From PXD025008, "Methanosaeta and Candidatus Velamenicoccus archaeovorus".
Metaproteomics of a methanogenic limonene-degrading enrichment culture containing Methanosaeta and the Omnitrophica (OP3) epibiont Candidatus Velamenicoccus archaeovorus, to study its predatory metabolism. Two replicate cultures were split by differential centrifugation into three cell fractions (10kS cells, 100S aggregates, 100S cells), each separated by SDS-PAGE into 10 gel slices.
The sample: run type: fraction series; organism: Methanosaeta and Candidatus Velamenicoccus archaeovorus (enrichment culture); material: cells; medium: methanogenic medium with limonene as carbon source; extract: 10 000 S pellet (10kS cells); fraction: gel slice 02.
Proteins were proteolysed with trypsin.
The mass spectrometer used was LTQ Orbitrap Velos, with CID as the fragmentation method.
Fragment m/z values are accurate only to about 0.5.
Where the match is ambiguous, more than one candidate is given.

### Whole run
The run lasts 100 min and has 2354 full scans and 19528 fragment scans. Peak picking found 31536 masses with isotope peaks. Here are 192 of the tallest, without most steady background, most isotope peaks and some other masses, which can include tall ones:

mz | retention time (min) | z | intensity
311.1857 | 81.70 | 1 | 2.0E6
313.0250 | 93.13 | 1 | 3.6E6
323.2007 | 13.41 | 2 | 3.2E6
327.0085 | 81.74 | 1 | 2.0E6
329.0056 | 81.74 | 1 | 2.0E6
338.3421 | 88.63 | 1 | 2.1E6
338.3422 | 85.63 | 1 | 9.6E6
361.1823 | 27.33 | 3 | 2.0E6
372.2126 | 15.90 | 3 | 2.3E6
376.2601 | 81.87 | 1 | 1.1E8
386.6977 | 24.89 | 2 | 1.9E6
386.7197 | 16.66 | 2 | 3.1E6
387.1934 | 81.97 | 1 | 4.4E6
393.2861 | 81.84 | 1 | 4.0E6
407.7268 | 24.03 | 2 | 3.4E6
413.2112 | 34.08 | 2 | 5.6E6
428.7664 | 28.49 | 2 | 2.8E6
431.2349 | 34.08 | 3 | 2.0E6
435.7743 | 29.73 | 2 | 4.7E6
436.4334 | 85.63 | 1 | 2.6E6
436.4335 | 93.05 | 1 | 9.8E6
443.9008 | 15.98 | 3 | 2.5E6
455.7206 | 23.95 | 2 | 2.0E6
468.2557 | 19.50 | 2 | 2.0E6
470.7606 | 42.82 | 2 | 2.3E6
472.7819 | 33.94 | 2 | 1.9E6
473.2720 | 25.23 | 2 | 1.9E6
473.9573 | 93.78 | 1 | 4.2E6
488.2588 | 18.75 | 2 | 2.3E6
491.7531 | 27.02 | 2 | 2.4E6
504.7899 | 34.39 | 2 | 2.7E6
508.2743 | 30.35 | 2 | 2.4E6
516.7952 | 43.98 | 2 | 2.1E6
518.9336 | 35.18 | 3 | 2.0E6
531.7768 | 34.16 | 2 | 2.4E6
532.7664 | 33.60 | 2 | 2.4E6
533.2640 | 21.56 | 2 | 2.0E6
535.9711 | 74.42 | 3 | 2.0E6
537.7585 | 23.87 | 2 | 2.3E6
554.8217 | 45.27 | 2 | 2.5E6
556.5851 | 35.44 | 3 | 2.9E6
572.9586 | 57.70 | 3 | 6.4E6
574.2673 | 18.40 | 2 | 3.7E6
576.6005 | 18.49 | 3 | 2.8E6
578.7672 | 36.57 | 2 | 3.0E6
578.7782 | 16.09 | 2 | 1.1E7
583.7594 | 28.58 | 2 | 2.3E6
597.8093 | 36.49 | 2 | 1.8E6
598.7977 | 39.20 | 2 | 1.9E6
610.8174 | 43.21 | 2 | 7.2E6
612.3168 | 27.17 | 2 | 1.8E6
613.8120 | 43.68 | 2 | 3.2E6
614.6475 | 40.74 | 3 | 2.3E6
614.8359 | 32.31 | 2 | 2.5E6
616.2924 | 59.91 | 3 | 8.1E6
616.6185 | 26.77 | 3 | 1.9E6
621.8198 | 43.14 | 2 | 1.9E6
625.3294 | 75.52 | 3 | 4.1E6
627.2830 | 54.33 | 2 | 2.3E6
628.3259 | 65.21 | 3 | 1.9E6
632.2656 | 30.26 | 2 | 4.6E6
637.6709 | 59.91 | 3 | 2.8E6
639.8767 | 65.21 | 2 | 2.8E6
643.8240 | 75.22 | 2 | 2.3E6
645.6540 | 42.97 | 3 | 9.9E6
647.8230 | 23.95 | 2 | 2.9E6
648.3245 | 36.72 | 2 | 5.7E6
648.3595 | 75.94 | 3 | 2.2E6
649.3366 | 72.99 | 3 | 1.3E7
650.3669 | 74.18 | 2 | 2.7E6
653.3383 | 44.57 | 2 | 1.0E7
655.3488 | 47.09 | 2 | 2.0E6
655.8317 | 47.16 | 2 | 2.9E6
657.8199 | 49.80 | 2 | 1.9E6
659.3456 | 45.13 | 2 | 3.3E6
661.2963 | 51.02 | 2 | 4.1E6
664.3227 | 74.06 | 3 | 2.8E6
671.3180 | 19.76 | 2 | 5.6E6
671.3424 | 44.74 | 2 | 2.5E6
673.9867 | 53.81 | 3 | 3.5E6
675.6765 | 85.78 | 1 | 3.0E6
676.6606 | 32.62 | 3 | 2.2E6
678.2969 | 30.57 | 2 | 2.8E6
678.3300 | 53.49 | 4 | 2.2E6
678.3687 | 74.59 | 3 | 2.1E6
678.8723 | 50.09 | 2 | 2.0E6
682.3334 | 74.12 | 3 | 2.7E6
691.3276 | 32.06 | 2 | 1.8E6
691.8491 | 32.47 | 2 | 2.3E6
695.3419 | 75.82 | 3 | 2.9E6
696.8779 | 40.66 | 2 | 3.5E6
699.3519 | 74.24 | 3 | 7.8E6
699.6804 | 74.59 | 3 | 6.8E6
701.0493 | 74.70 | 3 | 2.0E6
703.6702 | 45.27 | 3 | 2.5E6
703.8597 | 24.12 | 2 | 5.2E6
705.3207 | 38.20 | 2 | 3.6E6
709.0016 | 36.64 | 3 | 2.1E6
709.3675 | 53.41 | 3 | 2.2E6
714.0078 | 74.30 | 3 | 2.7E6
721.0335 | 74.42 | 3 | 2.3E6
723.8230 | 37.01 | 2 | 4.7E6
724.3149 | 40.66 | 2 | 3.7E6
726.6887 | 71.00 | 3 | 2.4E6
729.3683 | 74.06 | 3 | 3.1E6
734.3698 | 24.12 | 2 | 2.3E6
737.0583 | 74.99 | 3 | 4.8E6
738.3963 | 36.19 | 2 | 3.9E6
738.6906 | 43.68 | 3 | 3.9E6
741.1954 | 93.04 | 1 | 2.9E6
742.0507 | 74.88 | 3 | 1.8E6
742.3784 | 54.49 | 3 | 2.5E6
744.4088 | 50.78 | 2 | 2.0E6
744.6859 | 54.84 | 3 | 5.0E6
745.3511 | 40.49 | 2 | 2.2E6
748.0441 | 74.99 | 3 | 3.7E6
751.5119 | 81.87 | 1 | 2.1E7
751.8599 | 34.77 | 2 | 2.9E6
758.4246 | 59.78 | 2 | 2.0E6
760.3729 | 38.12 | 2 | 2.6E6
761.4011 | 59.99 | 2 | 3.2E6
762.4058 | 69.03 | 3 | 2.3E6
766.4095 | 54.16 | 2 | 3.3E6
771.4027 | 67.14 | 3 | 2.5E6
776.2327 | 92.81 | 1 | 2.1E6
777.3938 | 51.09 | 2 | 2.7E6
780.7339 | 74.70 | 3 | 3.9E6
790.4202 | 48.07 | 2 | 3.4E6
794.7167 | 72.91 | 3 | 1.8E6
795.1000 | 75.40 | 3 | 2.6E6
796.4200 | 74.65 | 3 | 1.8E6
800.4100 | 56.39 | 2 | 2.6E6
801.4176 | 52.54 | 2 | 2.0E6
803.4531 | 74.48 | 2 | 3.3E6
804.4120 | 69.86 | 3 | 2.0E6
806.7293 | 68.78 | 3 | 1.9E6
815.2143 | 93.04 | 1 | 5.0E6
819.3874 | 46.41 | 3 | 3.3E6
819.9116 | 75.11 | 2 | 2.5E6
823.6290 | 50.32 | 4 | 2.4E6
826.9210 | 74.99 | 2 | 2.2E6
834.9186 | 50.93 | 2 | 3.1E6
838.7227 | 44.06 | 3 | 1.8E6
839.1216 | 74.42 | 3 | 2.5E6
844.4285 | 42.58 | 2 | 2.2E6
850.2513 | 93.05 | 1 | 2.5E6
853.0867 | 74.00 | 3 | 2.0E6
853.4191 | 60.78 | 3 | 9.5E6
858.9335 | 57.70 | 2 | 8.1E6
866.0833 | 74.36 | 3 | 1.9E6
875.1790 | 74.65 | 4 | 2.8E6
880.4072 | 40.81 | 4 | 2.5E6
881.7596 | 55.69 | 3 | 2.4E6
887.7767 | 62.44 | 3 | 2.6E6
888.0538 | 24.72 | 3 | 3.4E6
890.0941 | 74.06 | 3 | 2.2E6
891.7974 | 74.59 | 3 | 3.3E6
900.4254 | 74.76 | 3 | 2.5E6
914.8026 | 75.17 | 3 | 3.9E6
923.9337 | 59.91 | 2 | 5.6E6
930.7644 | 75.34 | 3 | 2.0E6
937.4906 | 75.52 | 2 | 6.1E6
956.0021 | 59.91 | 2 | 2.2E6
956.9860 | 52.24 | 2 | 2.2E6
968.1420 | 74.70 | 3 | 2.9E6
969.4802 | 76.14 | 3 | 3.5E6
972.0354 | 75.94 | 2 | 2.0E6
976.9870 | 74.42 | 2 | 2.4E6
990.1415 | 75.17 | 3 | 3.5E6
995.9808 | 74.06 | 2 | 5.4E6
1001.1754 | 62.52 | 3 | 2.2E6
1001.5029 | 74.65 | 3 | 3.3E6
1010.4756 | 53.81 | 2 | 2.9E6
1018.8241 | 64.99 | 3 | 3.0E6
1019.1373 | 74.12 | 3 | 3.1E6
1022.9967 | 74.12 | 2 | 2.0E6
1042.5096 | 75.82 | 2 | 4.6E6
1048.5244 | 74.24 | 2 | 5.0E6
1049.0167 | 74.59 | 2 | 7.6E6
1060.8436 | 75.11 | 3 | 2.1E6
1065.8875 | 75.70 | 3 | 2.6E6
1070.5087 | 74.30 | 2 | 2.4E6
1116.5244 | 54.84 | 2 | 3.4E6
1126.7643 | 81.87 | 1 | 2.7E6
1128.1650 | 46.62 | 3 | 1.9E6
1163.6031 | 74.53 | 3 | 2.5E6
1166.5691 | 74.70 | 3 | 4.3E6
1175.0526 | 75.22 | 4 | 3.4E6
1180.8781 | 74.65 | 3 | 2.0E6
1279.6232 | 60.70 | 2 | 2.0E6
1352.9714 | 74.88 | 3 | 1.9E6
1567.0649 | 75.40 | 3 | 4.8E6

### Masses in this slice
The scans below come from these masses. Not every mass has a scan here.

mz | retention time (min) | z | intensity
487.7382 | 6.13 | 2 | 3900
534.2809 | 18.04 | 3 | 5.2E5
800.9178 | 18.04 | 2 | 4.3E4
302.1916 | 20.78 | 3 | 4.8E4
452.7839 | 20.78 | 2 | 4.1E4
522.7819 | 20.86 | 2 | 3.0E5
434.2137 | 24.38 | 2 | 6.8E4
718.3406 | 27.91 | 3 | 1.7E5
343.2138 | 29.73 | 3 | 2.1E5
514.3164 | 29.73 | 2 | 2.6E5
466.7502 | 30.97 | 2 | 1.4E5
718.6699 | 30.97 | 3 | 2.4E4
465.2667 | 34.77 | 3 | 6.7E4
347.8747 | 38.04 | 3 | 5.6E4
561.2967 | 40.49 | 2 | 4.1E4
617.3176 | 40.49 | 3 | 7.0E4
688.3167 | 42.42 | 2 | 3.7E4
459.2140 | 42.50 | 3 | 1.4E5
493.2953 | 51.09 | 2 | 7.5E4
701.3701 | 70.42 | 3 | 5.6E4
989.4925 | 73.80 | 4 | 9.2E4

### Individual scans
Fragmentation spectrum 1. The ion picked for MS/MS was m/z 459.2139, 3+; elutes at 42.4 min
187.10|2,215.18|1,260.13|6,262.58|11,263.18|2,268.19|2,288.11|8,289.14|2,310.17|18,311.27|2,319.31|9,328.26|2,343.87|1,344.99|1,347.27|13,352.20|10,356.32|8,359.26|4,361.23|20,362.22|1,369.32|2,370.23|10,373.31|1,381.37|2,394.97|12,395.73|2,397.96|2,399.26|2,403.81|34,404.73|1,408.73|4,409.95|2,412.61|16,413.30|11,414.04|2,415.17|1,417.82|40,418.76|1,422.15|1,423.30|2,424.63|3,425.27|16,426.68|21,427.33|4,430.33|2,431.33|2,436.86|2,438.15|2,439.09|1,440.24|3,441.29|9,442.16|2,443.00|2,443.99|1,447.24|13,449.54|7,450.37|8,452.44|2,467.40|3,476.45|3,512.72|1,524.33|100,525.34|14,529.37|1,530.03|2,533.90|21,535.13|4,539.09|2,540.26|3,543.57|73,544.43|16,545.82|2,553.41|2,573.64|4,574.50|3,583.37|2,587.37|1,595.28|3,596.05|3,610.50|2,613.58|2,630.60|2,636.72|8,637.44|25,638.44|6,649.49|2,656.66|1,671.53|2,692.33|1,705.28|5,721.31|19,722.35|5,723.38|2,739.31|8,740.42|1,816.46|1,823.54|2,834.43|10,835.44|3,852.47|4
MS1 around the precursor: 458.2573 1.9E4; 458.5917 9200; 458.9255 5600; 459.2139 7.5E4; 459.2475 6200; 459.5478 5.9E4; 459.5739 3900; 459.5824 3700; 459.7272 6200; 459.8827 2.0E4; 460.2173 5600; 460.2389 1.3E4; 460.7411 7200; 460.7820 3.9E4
Rank 1: EGHNDWLVDYK
Match confidence: 0.99
Other contenders: none
Fragment assignments:
m/z 310.17: y2
m/z 319.31: y5 2+
m/z 361.23: b6-H2O 2+
m/z 370.23: b6 2+
m/z 412.61: y6 2+
m/z 417.82: b7-H2O 2+
m/z 425.27: y3
m/z 426.68: b7 2+
m/z 438.15: b4
m/z 476.45: b8 2+
m/z 524.33: y4
m/z 525.34: y4 isotope
m/z 533.90: b9 2+
m/z 637.44: y5
m/z 638.44: y5 isotope
m/z 721.31: b6-H2O
m/z 739.31: b6
m/z 740.42: b6 isotope
m/z 834.43: b7-H2O
m/z 835.44: b7-H2O isotope
m/z 852.47: b7

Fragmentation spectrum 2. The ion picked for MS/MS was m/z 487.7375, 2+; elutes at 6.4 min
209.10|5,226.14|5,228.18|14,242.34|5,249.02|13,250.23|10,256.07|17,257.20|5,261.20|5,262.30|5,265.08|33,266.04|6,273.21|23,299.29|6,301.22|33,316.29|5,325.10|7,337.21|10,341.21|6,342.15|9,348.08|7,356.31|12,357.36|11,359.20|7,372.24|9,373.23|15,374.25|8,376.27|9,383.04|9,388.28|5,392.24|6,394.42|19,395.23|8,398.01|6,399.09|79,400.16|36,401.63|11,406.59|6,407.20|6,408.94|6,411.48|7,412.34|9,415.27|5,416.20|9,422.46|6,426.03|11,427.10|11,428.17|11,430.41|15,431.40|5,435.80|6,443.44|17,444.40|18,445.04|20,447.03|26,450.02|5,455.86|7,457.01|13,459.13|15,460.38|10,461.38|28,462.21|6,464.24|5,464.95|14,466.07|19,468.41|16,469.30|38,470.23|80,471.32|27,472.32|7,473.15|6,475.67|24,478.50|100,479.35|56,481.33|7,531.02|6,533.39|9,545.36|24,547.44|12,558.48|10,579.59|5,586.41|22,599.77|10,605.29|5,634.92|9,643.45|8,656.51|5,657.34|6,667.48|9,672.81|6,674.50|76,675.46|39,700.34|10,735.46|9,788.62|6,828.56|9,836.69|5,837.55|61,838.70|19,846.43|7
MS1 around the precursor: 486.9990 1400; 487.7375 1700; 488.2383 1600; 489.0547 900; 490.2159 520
Rank 1: HYEGVNQK
Match confidence: 0.95
Other contenders: none
Fragment assignments:
m/z 273.21: a2
m/z 301.22: b2
m/z 412.34: b3-H2O
m/z 430.41: b3
m/z 431.40: b3 isotope
m/z 469.30: b4-H2O
m/z 478.50: precursor-H2O 2+
m/z 545.36: y5
m/z 586.41: b5
m/z 656.51: y6-H2O
m/z 674.50: y6
m/z 675.46: y6 isotope
m/z 700.34: b6
m/z 828.56: b7
m/z 837.55: y7
m/z 838.70: y7 isotope

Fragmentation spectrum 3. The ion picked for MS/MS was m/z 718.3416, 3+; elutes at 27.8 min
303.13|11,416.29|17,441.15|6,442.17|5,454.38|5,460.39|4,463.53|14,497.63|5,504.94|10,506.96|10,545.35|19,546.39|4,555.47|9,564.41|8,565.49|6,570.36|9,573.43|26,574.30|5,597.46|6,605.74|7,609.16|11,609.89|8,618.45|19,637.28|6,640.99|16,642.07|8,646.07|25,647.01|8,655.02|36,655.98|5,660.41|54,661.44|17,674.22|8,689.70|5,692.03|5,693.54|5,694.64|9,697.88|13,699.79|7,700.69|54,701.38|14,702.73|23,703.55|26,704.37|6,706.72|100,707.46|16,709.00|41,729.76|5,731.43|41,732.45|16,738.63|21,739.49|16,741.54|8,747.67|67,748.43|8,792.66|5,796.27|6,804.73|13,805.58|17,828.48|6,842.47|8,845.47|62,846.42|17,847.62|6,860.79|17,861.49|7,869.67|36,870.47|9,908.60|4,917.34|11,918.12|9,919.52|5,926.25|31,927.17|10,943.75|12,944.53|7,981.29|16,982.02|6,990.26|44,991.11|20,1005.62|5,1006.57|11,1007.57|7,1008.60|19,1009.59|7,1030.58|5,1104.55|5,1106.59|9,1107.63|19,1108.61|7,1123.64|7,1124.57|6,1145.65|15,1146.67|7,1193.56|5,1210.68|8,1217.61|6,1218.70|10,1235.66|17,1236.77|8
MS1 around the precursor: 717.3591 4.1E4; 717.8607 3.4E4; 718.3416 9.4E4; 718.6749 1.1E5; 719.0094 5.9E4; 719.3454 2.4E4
Rank 1: KGAIAEGNTTSDYNADEIQR
Match confidence: 0.99
Other contenders: none
Fragment assignments:
m/z 303.13: y2
m/z 416.29: y3
m/z 463.53: b10-H2O 2+
m/z 504.94: y8 2+
m/z 506.96: b11-H2O 2+
m/z 545.35: y4
m/z 546.39: y4 isotope
m/z 570.36: b6
m/z 573.43: b12 2+
m/z 605.74: y10 2+
m/z 646.07: b13-H2O 2+
m/z 655.02: b13 2+
m/z 660.41: y5
m/z 661.44: y5 isotope
m/z 697.88: y12-H2O 2+
m/z 706.72: y12 2+
m/z 731.43: y6
m/z 732.45: y6 isotope
m/z 738.63: b15-H2O 2+
m/z 741.54: b8
m/z 747.67: b15 2+
m/z 828.48: y7-NH3
m/z 842.47: b9
m/z 845.47: y7
m/z 846.42: y7 isotope
m/z 869.67: b17 2+
m/z 926.25: b18 2+
m/z 990.26: b19 2+
m/z 1008.60: y8
m/z 1009.59: y8 isotope
m/z 1030.58: b11
m/z 1123.64: y9
m/z 1124.57: y9 isotope
m/z 1145.65: b12
m/z 1146.67: b12 isotope
m/z 1193.56: y10-NH3
m/z 1210.68: y10

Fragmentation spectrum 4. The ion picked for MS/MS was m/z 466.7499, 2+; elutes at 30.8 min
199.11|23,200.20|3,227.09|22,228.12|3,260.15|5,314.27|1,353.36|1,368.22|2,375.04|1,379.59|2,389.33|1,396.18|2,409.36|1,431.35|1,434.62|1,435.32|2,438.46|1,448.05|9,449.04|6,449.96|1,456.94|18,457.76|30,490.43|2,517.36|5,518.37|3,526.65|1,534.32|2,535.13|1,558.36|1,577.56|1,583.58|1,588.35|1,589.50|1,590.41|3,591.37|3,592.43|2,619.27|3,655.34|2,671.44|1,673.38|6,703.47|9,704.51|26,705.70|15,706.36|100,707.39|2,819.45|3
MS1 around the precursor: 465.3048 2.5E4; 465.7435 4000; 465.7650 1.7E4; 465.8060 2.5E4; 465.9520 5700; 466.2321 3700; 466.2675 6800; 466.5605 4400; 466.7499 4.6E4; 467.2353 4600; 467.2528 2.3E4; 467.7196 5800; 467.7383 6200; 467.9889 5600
Rank 1: LISEDDLK
Match confidence: 0.99
Other contenders: none
Fragment assignments:
m/z 199.11: a2
m/z 227.09: b2
m/z 260.15: y2
m/z 457.76: precursor-H2O 2+
m/z 619.27: y5
m/z 655.34: b6-H2O
m/z 673.38: b6
m/z 706.36: y6
m/z 707.39: y6 isotope
m/z 819.45: y7

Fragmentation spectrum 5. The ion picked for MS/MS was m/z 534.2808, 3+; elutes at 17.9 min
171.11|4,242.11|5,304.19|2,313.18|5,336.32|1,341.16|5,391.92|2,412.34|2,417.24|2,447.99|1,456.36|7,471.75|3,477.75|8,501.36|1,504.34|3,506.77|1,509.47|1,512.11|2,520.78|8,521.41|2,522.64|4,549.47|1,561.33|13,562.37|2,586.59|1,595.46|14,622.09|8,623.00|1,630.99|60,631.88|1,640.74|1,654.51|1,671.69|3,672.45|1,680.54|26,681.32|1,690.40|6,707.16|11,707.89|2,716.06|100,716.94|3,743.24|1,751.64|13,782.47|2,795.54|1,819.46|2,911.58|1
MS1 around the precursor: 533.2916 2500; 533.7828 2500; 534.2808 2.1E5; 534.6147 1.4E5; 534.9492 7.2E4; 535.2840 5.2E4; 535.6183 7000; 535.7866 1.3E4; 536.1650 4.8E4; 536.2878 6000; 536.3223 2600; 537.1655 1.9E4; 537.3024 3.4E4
Rank 1: VAAVANKQEEGSLER
Match confidence: 0.99
Other contenders: none
Fragment assignments:
m/z 171.11: b2
m/z 242.11: b3
m/z 341.16: b4
m/z 417.24: y3
m/z 456.36: b9 2+
m/z 477.75: y13 3+
m/z 504.34: y4
m/z 520.78: b10 2+
m/z 561.33: y5
m/z 562.37: y5 isotope
m/z 595.46: y10 2+
m/z 630.99: y11 2+
m/z 680.54: y12 2+
m/z 690.40: y6
m/z 707.16: y13-H2O 2+
m/z 716.06: y13 2+
m/z 751.64: y14 2+
m/z 782.47: b8
m/z 819.46: y7

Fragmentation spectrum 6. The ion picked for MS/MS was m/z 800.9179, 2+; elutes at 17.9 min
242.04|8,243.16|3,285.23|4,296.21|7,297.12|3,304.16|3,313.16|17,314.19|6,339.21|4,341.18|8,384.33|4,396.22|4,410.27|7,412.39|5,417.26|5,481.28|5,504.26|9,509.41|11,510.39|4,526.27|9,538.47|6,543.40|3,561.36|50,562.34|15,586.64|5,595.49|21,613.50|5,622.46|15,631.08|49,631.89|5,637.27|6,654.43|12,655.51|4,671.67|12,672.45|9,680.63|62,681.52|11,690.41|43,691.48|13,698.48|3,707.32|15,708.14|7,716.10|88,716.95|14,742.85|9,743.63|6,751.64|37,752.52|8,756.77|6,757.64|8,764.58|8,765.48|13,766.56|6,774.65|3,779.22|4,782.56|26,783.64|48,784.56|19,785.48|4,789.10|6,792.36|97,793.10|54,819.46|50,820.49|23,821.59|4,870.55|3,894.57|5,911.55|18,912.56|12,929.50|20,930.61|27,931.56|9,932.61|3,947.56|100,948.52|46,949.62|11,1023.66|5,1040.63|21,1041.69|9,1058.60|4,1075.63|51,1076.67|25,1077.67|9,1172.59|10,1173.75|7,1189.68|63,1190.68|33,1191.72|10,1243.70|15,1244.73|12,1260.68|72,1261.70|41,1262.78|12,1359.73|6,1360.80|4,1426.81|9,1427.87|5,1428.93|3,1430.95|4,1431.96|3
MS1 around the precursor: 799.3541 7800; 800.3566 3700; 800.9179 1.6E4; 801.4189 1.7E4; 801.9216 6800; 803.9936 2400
Same neutral mass as scan 5, in a different charge state and at about the same time. Recurring here: that scan's y5, y6, y7, y10 2+, y11 2+, y12 2+, y13 2+ and y14 2+.
Rank 1: VAAVANKQEEGSLER
Match confidence: 0.99
Other contenders: none
Fragment assignments:
m/z 304.16: y2
m/z 341.18: b4
m/z 384.33: a5
m/z 410.27: y7 2+
m/z 412.39: b5
m/z 417.26: y3
m/z 504.26: y4
m/z 509.41: b6-NH3
m/z 510.39: b6-NH3 isotope
m/z 526.27: b6
m/z 538.47: y9 2+
m/z 543.40: y5-H2O
m/z 561.36: y5
m/z 562.34: y5 isotope
m/z 595.49: y10 2+
m/z 631.08: y11 2+
m/z 654.43: b7
m/z 655.51: b7 isotope
m/z 680.63: y12 2+
m/z 690.41: y6
m/z 691.48: y6 isotope
m/z 716.10: y13 2+
m/z 751.64: y14 2+
m/z 764.58: b8-H2O
m/z 765.48: b8-NH3
m/z 766.56: b8-NH3 isotope
m/z 782.56: b8
m/z 792.36: precursor-H2O 2+
m/z 819.46: y7
m/z 820.49: y7 isotope
m/z 894.57: b9-NH3
m/z 911.55: b9
m/z 912.56: b9 isotope
m/z 929.50: y8-H2O
m/z 947.56: y8
m/z 948.52: y8 isotope
m/z 1023.66: b10-NH3
m/z 1040.63: b10
m/z 1041.69: b10 isotope
m/z 1058.60: y9-NH3
m/z 1075.63: y9
m/z 1076.67: y9 isotope
m/z 1172.59: y10-NH3
m/z 1173.75: y10-NH3 isotope
m/z 1189.68: y10
m/z 1190.68: y10 isotope
m/z 1243.70: y11-NH3
m/z 1244.73: y11-NH3 isotope
m/z 1260.68: y11
m/z 1261.70: y11 isotope
m/z 1359.73: y12
m/z 1360.80: y12 isotope
m/z 1426.81: b14
m/z 1427.87: b14 isotope
m/z 1430.95: y13
m/z 1431.96: y13 isotope

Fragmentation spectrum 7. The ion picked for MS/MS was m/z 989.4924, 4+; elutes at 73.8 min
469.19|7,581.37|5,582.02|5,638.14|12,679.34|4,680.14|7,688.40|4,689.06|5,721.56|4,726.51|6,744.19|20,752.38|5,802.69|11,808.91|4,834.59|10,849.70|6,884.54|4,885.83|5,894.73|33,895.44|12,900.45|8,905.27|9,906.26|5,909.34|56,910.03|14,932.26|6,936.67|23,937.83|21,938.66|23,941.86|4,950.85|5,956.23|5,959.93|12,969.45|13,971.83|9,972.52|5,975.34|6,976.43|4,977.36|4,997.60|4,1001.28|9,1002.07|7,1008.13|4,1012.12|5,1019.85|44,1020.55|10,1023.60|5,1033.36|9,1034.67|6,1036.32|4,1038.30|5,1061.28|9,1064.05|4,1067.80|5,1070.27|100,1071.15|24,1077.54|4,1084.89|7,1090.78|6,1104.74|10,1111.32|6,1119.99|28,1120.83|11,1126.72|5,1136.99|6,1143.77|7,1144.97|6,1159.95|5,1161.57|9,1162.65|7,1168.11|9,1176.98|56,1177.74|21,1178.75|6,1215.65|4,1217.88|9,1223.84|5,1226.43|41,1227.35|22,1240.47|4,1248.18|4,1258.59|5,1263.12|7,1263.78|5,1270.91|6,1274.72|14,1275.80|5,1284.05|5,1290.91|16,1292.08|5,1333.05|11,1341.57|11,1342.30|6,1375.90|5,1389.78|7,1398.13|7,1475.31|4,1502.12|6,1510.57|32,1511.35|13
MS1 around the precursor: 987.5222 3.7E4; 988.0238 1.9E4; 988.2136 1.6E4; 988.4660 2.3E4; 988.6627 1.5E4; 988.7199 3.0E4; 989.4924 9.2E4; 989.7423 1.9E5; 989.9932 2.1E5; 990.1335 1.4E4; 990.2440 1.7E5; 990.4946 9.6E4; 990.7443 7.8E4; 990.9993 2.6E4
Rank 1: LGSFTSQIAQGALTEVNVTYSGDIAAHDTAPLTM[Oxidation]ALM[Oxidation]K
Match confidence: 0.99
Other contenders: none
Fragment assignments:
m/z 834.59: b8
m/z 894.73: y25 3+ or y17 2+
m/z 936.67: y8
m/z 959.93: b19 2+
m/z 1019.85: y19 2+
m/z 1033.36: b10
m/z 1070.27: y20 2+
m/z 1119.99: y21 2+
m/z 1161.57: b12
m/z 1162.65: b12 isotope
m/z 1176.98: y22 2+
m/z 1226.43: y23 2+
m/z 1274.72: b13
m/z 1275.80: b13 isotope
m/z 1290.91: y24 2+
m/z 1341.57: y25 2+
m/z 1510.57: b30 2+

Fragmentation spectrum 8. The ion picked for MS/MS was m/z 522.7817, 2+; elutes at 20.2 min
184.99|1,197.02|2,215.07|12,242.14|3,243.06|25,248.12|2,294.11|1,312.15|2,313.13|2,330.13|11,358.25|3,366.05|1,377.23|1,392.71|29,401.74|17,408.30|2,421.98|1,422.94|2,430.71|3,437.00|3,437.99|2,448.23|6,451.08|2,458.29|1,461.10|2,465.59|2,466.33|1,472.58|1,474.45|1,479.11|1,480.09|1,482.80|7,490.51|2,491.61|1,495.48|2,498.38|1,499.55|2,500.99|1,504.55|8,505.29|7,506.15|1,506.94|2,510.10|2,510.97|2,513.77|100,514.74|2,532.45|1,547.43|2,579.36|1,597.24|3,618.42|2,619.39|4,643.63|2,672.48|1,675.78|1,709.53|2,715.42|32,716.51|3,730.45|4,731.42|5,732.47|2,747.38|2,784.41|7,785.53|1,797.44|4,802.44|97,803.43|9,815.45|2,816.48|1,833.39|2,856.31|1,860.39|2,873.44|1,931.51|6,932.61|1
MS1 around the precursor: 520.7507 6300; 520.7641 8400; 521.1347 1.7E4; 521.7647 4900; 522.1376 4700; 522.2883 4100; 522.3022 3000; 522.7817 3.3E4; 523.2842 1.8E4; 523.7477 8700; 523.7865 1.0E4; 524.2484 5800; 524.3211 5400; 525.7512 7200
Rank 1: IESPAVAETK
Match confidence: 0.99
Other contenders: none
Fragment assignments:
m/z 215.07: a2
m/z 243.06: b2
m/z 330.13: b3
m/z 358.25: y7 2+
m/z 392.71: y8-H2O 2+
m/z 401.74: y8 2+
m/z 448.23: y4
m/z 513.77: precursor-H2O 2+
m/z 547.43: y5
m/z 597.24: b6
m/z 715.42: y7
m/z 716.51: y7 isotope
m/z 784.41: y8-H2O
m/z 785.53: y8-H2O isotope
m/z 797.44: b8
m/z 802.44: y8
m/z 803.43: y8 isotope
m/z 931.51: y9
m/z 932.61: y9 isotope

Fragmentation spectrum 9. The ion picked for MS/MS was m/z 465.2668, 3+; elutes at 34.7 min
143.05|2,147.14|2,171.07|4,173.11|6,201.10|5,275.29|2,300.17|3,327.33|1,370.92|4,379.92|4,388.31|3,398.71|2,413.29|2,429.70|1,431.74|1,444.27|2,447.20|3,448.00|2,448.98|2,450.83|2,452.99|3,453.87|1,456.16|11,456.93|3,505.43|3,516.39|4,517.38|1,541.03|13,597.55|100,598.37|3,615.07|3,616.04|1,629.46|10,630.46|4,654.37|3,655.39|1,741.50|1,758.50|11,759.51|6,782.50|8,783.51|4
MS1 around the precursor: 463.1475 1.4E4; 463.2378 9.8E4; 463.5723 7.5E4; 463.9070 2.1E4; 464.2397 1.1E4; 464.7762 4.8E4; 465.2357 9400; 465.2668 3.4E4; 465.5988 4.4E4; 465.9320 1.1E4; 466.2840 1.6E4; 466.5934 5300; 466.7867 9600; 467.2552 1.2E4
Rank 1: TVIAIIENHQQK
Match confidence: 0.90
Other contenders: none
Fragment assignments:
m/z 173.11: a2
m/z 201.10: b2
m/z 370.92: b7 2+
m/z 448.98: y7 2+
m/z 505.43: y8 2+
m/z 541.03: y9 2+
m/z 597.55: y10 2+
m/z 654.37: y5
m/z 655.39: y5 isotope

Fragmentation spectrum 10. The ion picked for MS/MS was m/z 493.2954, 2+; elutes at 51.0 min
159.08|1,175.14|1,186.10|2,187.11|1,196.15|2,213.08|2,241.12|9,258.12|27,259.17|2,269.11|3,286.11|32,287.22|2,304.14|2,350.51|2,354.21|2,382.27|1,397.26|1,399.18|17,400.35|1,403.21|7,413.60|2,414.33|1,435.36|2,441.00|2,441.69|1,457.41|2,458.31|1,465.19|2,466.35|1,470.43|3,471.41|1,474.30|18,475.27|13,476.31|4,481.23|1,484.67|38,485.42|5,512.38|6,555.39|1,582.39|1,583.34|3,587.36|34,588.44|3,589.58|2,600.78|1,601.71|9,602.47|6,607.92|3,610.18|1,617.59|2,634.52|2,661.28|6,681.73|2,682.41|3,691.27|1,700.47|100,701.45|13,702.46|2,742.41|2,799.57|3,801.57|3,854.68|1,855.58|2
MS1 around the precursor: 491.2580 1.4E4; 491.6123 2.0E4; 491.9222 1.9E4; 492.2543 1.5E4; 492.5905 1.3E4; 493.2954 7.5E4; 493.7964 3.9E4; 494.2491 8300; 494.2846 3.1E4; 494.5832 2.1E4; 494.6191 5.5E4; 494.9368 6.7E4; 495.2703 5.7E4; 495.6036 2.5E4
Rank 1: WVIIAVER
Match confidence: 0.99
Other contenders: none
Fragment assignments:
m/z 258.12: a2
m/z 269.11: b2-NH3
m/z 286.11: b2
m/z 304.14: y2
m/z 399.18: b3
m/z 400.35: b3 isotope
m/z 403.21: y3
m/z 474.30: y4
m/z 484.67: precursor-H2O 2+
m/z 512.38: b4
m/z 583.34: b5
m/z 587.36: y5
m/z 588.44: y5 isotope
m/z 700.47: y6
m/z 701.45: y6 isotope
m/z 799.57: y7

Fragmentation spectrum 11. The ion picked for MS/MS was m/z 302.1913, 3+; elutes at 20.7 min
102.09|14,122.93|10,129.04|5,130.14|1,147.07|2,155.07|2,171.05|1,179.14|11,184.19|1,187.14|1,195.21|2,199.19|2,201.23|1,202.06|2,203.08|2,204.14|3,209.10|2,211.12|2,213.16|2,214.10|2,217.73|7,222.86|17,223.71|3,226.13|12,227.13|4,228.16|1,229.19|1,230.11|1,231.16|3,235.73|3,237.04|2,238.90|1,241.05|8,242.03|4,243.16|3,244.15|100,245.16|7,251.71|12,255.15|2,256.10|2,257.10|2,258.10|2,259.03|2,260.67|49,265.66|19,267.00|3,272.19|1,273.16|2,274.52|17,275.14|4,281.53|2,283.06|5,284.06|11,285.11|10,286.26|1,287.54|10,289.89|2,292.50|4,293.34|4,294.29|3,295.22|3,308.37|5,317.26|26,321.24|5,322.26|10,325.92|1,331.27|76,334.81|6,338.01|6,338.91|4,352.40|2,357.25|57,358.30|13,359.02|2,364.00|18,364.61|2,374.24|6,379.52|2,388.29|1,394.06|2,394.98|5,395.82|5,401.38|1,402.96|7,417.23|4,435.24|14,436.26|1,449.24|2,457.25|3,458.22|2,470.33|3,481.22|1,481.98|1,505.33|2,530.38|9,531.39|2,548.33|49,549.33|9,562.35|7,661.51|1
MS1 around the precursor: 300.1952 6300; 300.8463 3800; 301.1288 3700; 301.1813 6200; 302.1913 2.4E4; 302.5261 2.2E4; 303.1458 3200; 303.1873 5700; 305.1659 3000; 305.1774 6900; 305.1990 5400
Rank 1: VHPTLLPK
Match confidence: 0.99
Other contenders: none
Fragment assignments:
m/z 122.93: y2 2+
m/z 147.07: y1
m/z 179.14: y3 2+
m/z 226.13: y2-H2O
m/z 237.04: b2
m/z 244.15: y2
m/z 265.66: b5-H2O 2+
m/z 274.52: b5 2+
m/z 322.26: b6-H2O 2+
m/z 331.27: b6 2+
m/z 357.25: y3
m/z 358.30: y3 isotope
m/z 435.24: b4
m/z 436.26: b4 isotope
m/z 470.33: y4
m/z 530.38: b5-H2O
m/z 531.39: b5-H2O isotope
m/z 548.33: b5
m/z 549.33: b5 isotope

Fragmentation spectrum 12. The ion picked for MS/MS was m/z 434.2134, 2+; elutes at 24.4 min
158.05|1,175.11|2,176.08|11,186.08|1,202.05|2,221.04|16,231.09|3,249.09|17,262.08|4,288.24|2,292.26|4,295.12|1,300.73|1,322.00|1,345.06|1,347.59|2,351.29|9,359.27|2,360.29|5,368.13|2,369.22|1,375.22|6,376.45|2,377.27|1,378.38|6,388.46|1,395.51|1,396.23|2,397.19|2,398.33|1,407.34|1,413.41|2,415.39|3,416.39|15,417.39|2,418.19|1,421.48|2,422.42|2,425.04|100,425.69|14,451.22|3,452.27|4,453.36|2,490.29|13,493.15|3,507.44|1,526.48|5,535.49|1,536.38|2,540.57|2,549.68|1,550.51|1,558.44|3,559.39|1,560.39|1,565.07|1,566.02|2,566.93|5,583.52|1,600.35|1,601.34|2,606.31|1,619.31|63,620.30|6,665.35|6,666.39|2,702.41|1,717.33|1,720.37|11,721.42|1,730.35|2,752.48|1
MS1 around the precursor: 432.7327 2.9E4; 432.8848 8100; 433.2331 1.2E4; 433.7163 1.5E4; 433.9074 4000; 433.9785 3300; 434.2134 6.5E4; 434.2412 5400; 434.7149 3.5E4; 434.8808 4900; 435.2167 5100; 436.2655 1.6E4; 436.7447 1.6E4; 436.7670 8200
Rank 1: FTEDLSR
Match confidence: 0.99
Other contenders: none
Fragment assignments:
m/z 221.04: a2
m/z 231.09: b2-H2O
m/z 249.09: b2
m/z 262.08: y2
m/z 360.29: b3-H2O
m/z 375.22: y3
m/z 425.04: precursor-H2O 2+
m/z 490.29: y4
m/z 493.15: b4
m/z 601.34: y5-H2O
m/z 619.31: y5
m/z 620.30: y5 isotope
m/z 665.35: a6
m/z 720.37: y6
m/z 721.42: y6 isotope

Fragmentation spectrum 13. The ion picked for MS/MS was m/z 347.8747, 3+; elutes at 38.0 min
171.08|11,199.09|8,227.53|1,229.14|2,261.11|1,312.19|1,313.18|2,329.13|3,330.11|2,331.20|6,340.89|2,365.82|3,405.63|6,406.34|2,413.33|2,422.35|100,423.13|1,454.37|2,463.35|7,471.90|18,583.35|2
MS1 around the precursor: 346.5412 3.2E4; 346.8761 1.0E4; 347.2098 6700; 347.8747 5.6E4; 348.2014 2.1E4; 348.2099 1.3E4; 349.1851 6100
Rank 1: VVIFEGLHK
Match confidence: 0.99
Other contenders: none
Fragment assignments:
m/z 171.08: a2
m/z 365.82: y6 2+
m/z 413.33: y7-H2O 2+
m/z 422.35: y7 2+
m/z 454.37: y4
m/z 471.90: y8 2+
m/z 583.35: y5

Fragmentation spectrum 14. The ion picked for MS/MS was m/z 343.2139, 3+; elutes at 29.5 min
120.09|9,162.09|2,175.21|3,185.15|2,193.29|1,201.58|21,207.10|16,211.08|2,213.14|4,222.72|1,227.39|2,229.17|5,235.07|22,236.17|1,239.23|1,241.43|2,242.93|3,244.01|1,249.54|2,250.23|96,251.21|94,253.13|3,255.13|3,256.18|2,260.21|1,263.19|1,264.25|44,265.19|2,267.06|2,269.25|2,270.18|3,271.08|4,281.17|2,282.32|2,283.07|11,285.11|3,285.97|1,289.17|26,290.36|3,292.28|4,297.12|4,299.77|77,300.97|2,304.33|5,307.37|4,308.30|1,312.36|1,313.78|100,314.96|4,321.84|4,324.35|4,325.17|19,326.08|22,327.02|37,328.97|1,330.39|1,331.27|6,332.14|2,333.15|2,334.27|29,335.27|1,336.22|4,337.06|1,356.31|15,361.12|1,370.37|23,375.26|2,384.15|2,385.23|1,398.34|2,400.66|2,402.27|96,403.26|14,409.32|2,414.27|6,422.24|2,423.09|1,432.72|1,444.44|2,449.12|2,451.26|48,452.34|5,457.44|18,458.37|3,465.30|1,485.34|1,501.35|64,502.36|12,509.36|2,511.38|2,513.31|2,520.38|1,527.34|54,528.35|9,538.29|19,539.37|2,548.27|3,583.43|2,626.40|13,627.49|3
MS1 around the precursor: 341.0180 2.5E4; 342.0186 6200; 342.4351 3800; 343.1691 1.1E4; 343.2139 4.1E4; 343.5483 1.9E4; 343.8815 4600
Rank 1: GKDLIVLNR
Match confidence: 0.99
Other contenders: none
Fragment assignments:
m/z 175.21: y1
m/z 201.58: y3 2+
m/z 264.25: b5 2+
m/z 283.07: b3-H2O
m/z 289.17: y2
m/z 313.78: b6 2+
m/z 370.37: b7 2+
m/z 402.27: y3
m/z 403.26: y3 isotope
m/z 414.27: b4
m/z 501.35: y4
m/z 502.36: y4 isotope
m/z 509.36: b5-H2O
m/z 527.34: b5
m/z 528.35: b5 isotope
m/z 626.40: b6
m/z 627.49: b6 isotope

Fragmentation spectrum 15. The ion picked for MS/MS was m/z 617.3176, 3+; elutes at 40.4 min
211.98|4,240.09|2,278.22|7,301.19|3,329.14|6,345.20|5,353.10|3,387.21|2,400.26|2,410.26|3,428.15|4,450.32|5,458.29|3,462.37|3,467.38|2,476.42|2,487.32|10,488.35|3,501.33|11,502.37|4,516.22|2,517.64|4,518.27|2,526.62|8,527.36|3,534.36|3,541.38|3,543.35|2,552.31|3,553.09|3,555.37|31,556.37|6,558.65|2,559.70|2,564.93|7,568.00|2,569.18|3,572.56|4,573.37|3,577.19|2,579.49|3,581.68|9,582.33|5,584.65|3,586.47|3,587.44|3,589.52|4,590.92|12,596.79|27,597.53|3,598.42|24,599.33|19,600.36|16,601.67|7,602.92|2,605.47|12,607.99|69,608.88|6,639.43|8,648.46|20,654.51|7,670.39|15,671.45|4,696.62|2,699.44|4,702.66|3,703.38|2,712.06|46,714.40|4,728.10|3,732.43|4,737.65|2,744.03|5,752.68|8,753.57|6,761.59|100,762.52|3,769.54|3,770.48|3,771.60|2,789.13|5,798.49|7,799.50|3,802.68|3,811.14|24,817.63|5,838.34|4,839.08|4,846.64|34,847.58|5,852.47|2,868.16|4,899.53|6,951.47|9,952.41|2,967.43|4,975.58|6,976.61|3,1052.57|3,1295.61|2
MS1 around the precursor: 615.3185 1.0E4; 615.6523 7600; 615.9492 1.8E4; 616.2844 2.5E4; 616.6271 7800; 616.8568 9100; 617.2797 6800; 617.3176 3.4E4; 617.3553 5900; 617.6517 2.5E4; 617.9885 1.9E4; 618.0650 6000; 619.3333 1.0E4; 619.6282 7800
Rank 1: GTAVVDGHDVTQDPLAVR
Match confidence: 0.99
Other contenders: none
Fragment assignments:
m/z 329.14: b4
m/z 345.20: y3
m/z 410.26: b5-H2O
m/z 458.29: y4
m/z 543.35: b6
m/z 555.37: y5
m/z 556.37: y5 isotope
m/z 581.68: b12-H2O 2+
m/z 590.92: b12 2+
m/z 598.42: y17 3+
m/z 639.43: b13-H2O 2+
m/z 648.46: b13 2+
m/z 670.39: y6
m/z 671.45: y6 isotope
m/z 712.06: y13 2+
m/z 761.59: y14 2+
m/z 798.49: y7
m/z 799.50: y7 isotope
m/z 811.14: y15 2+
m/z 846.64: y16 2+
m/z 852.47: b9
m/z 899.53: y8
m/z 951.47: b10
m/z 952.41: b10 isotope
m/z 1052.57: b11
m/z 1295.61: b13

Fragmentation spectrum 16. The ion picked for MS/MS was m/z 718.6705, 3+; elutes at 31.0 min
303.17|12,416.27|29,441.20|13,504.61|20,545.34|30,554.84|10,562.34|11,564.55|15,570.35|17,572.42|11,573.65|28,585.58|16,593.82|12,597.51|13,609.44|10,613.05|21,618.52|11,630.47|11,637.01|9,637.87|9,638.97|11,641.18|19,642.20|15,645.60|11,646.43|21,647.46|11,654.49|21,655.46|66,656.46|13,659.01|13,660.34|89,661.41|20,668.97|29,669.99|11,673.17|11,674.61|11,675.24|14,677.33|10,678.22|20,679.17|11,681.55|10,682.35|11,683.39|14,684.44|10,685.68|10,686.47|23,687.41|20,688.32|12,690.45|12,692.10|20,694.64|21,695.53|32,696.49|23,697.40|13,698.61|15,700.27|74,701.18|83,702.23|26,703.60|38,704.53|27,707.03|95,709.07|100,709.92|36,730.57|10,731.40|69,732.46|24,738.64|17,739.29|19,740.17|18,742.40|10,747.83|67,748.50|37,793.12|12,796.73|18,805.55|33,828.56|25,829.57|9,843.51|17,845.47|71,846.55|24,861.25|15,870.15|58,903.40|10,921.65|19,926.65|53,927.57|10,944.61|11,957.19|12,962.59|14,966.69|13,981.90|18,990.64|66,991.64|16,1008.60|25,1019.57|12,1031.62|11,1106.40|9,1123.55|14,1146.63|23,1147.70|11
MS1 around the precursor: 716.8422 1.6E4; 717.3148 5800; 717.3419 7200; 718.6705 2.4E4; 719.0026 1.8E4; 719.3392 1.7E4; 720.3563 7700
Against scan 3, this peptide measures about 0.99 Da heavier. The peaks in common include that scan's y3, y4, y5, y6, y7, y8, y9 and y12 2+.
Rank 1: KGAIAEGN[Deamidated]TTSDYNADEIQR
Match confidence: 0.98
Other contenders: none
Fragment assignments:
m/z 303.17: y2
m/z 416.27: y3
m/z 545.34: y4
m/z 570.35: b6
m/z 655.46: b13 2+
m/z 660.34: y5
m/z 661.41: y5 isotope
m/z 707.03: y12 2+
m/z 731.40: y6
m/z 732.46: y6 isotope
m/z 742.40: b8
m/z 747.83: b15 2+
m/z 793.12: y14 2+
m/z 805.55: b16 2+
m/z 843.51: b9
m/z 845.47: y7
m/z 846.55: y7 isotope
m/z 870.15: b17 2+
m/z 926.65: b18 2+
m/z 990.64: b19 2+
m/z 1008.60: y8
m/z 1031.62: b11
m/z 1123.55: y9
m/z 1146.63: b12
m/z 1147.70: b12 isotope

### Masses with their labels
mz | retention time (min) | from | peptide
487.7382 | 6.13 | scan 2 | HYEGVNQK
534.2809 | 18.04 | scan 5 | VAAVANKQEEGSLER
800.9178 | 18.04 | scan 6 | VAAVANKQEEGSLER
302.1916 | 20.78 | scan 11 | VHPTLLPK
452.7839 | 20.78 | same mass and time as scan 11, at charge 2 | VHPTLLPK
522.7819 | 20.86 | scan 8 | IESPAVAETK
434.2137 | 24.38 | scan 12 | FTEDLSR
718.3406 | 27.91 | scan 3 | KGAIAEGNTTSDYNADEIQR
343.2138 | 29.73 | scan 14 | GKDLIVLNR
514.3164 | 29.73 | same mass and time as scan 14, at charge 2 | GKDLIVLNR
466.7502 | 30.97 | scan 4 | LISEDDLK
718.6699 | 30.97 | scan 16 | KGAIAEGN[Deamidated]TTSDYNADEIQR
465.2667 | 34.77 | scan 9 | TVIAIIENHQQK
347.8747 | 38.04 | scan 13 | VVIFEGLHK
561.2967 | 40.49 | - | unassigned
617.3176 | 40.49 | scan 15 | GTAVVDGHDVTQDPLAVR
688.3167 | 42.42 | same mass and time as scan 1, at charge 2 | EGHNDWLVDYK
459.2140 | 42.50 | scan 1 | EGHNDWLVDYK
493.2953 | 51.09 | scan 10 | WVIIAVER
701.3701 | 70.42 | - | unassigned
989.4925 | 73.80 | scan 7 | LGSFTSQIAQGALTEVNVTYSGDIAAHDTAPLTM[Oxidation]ALM[Oxidation]K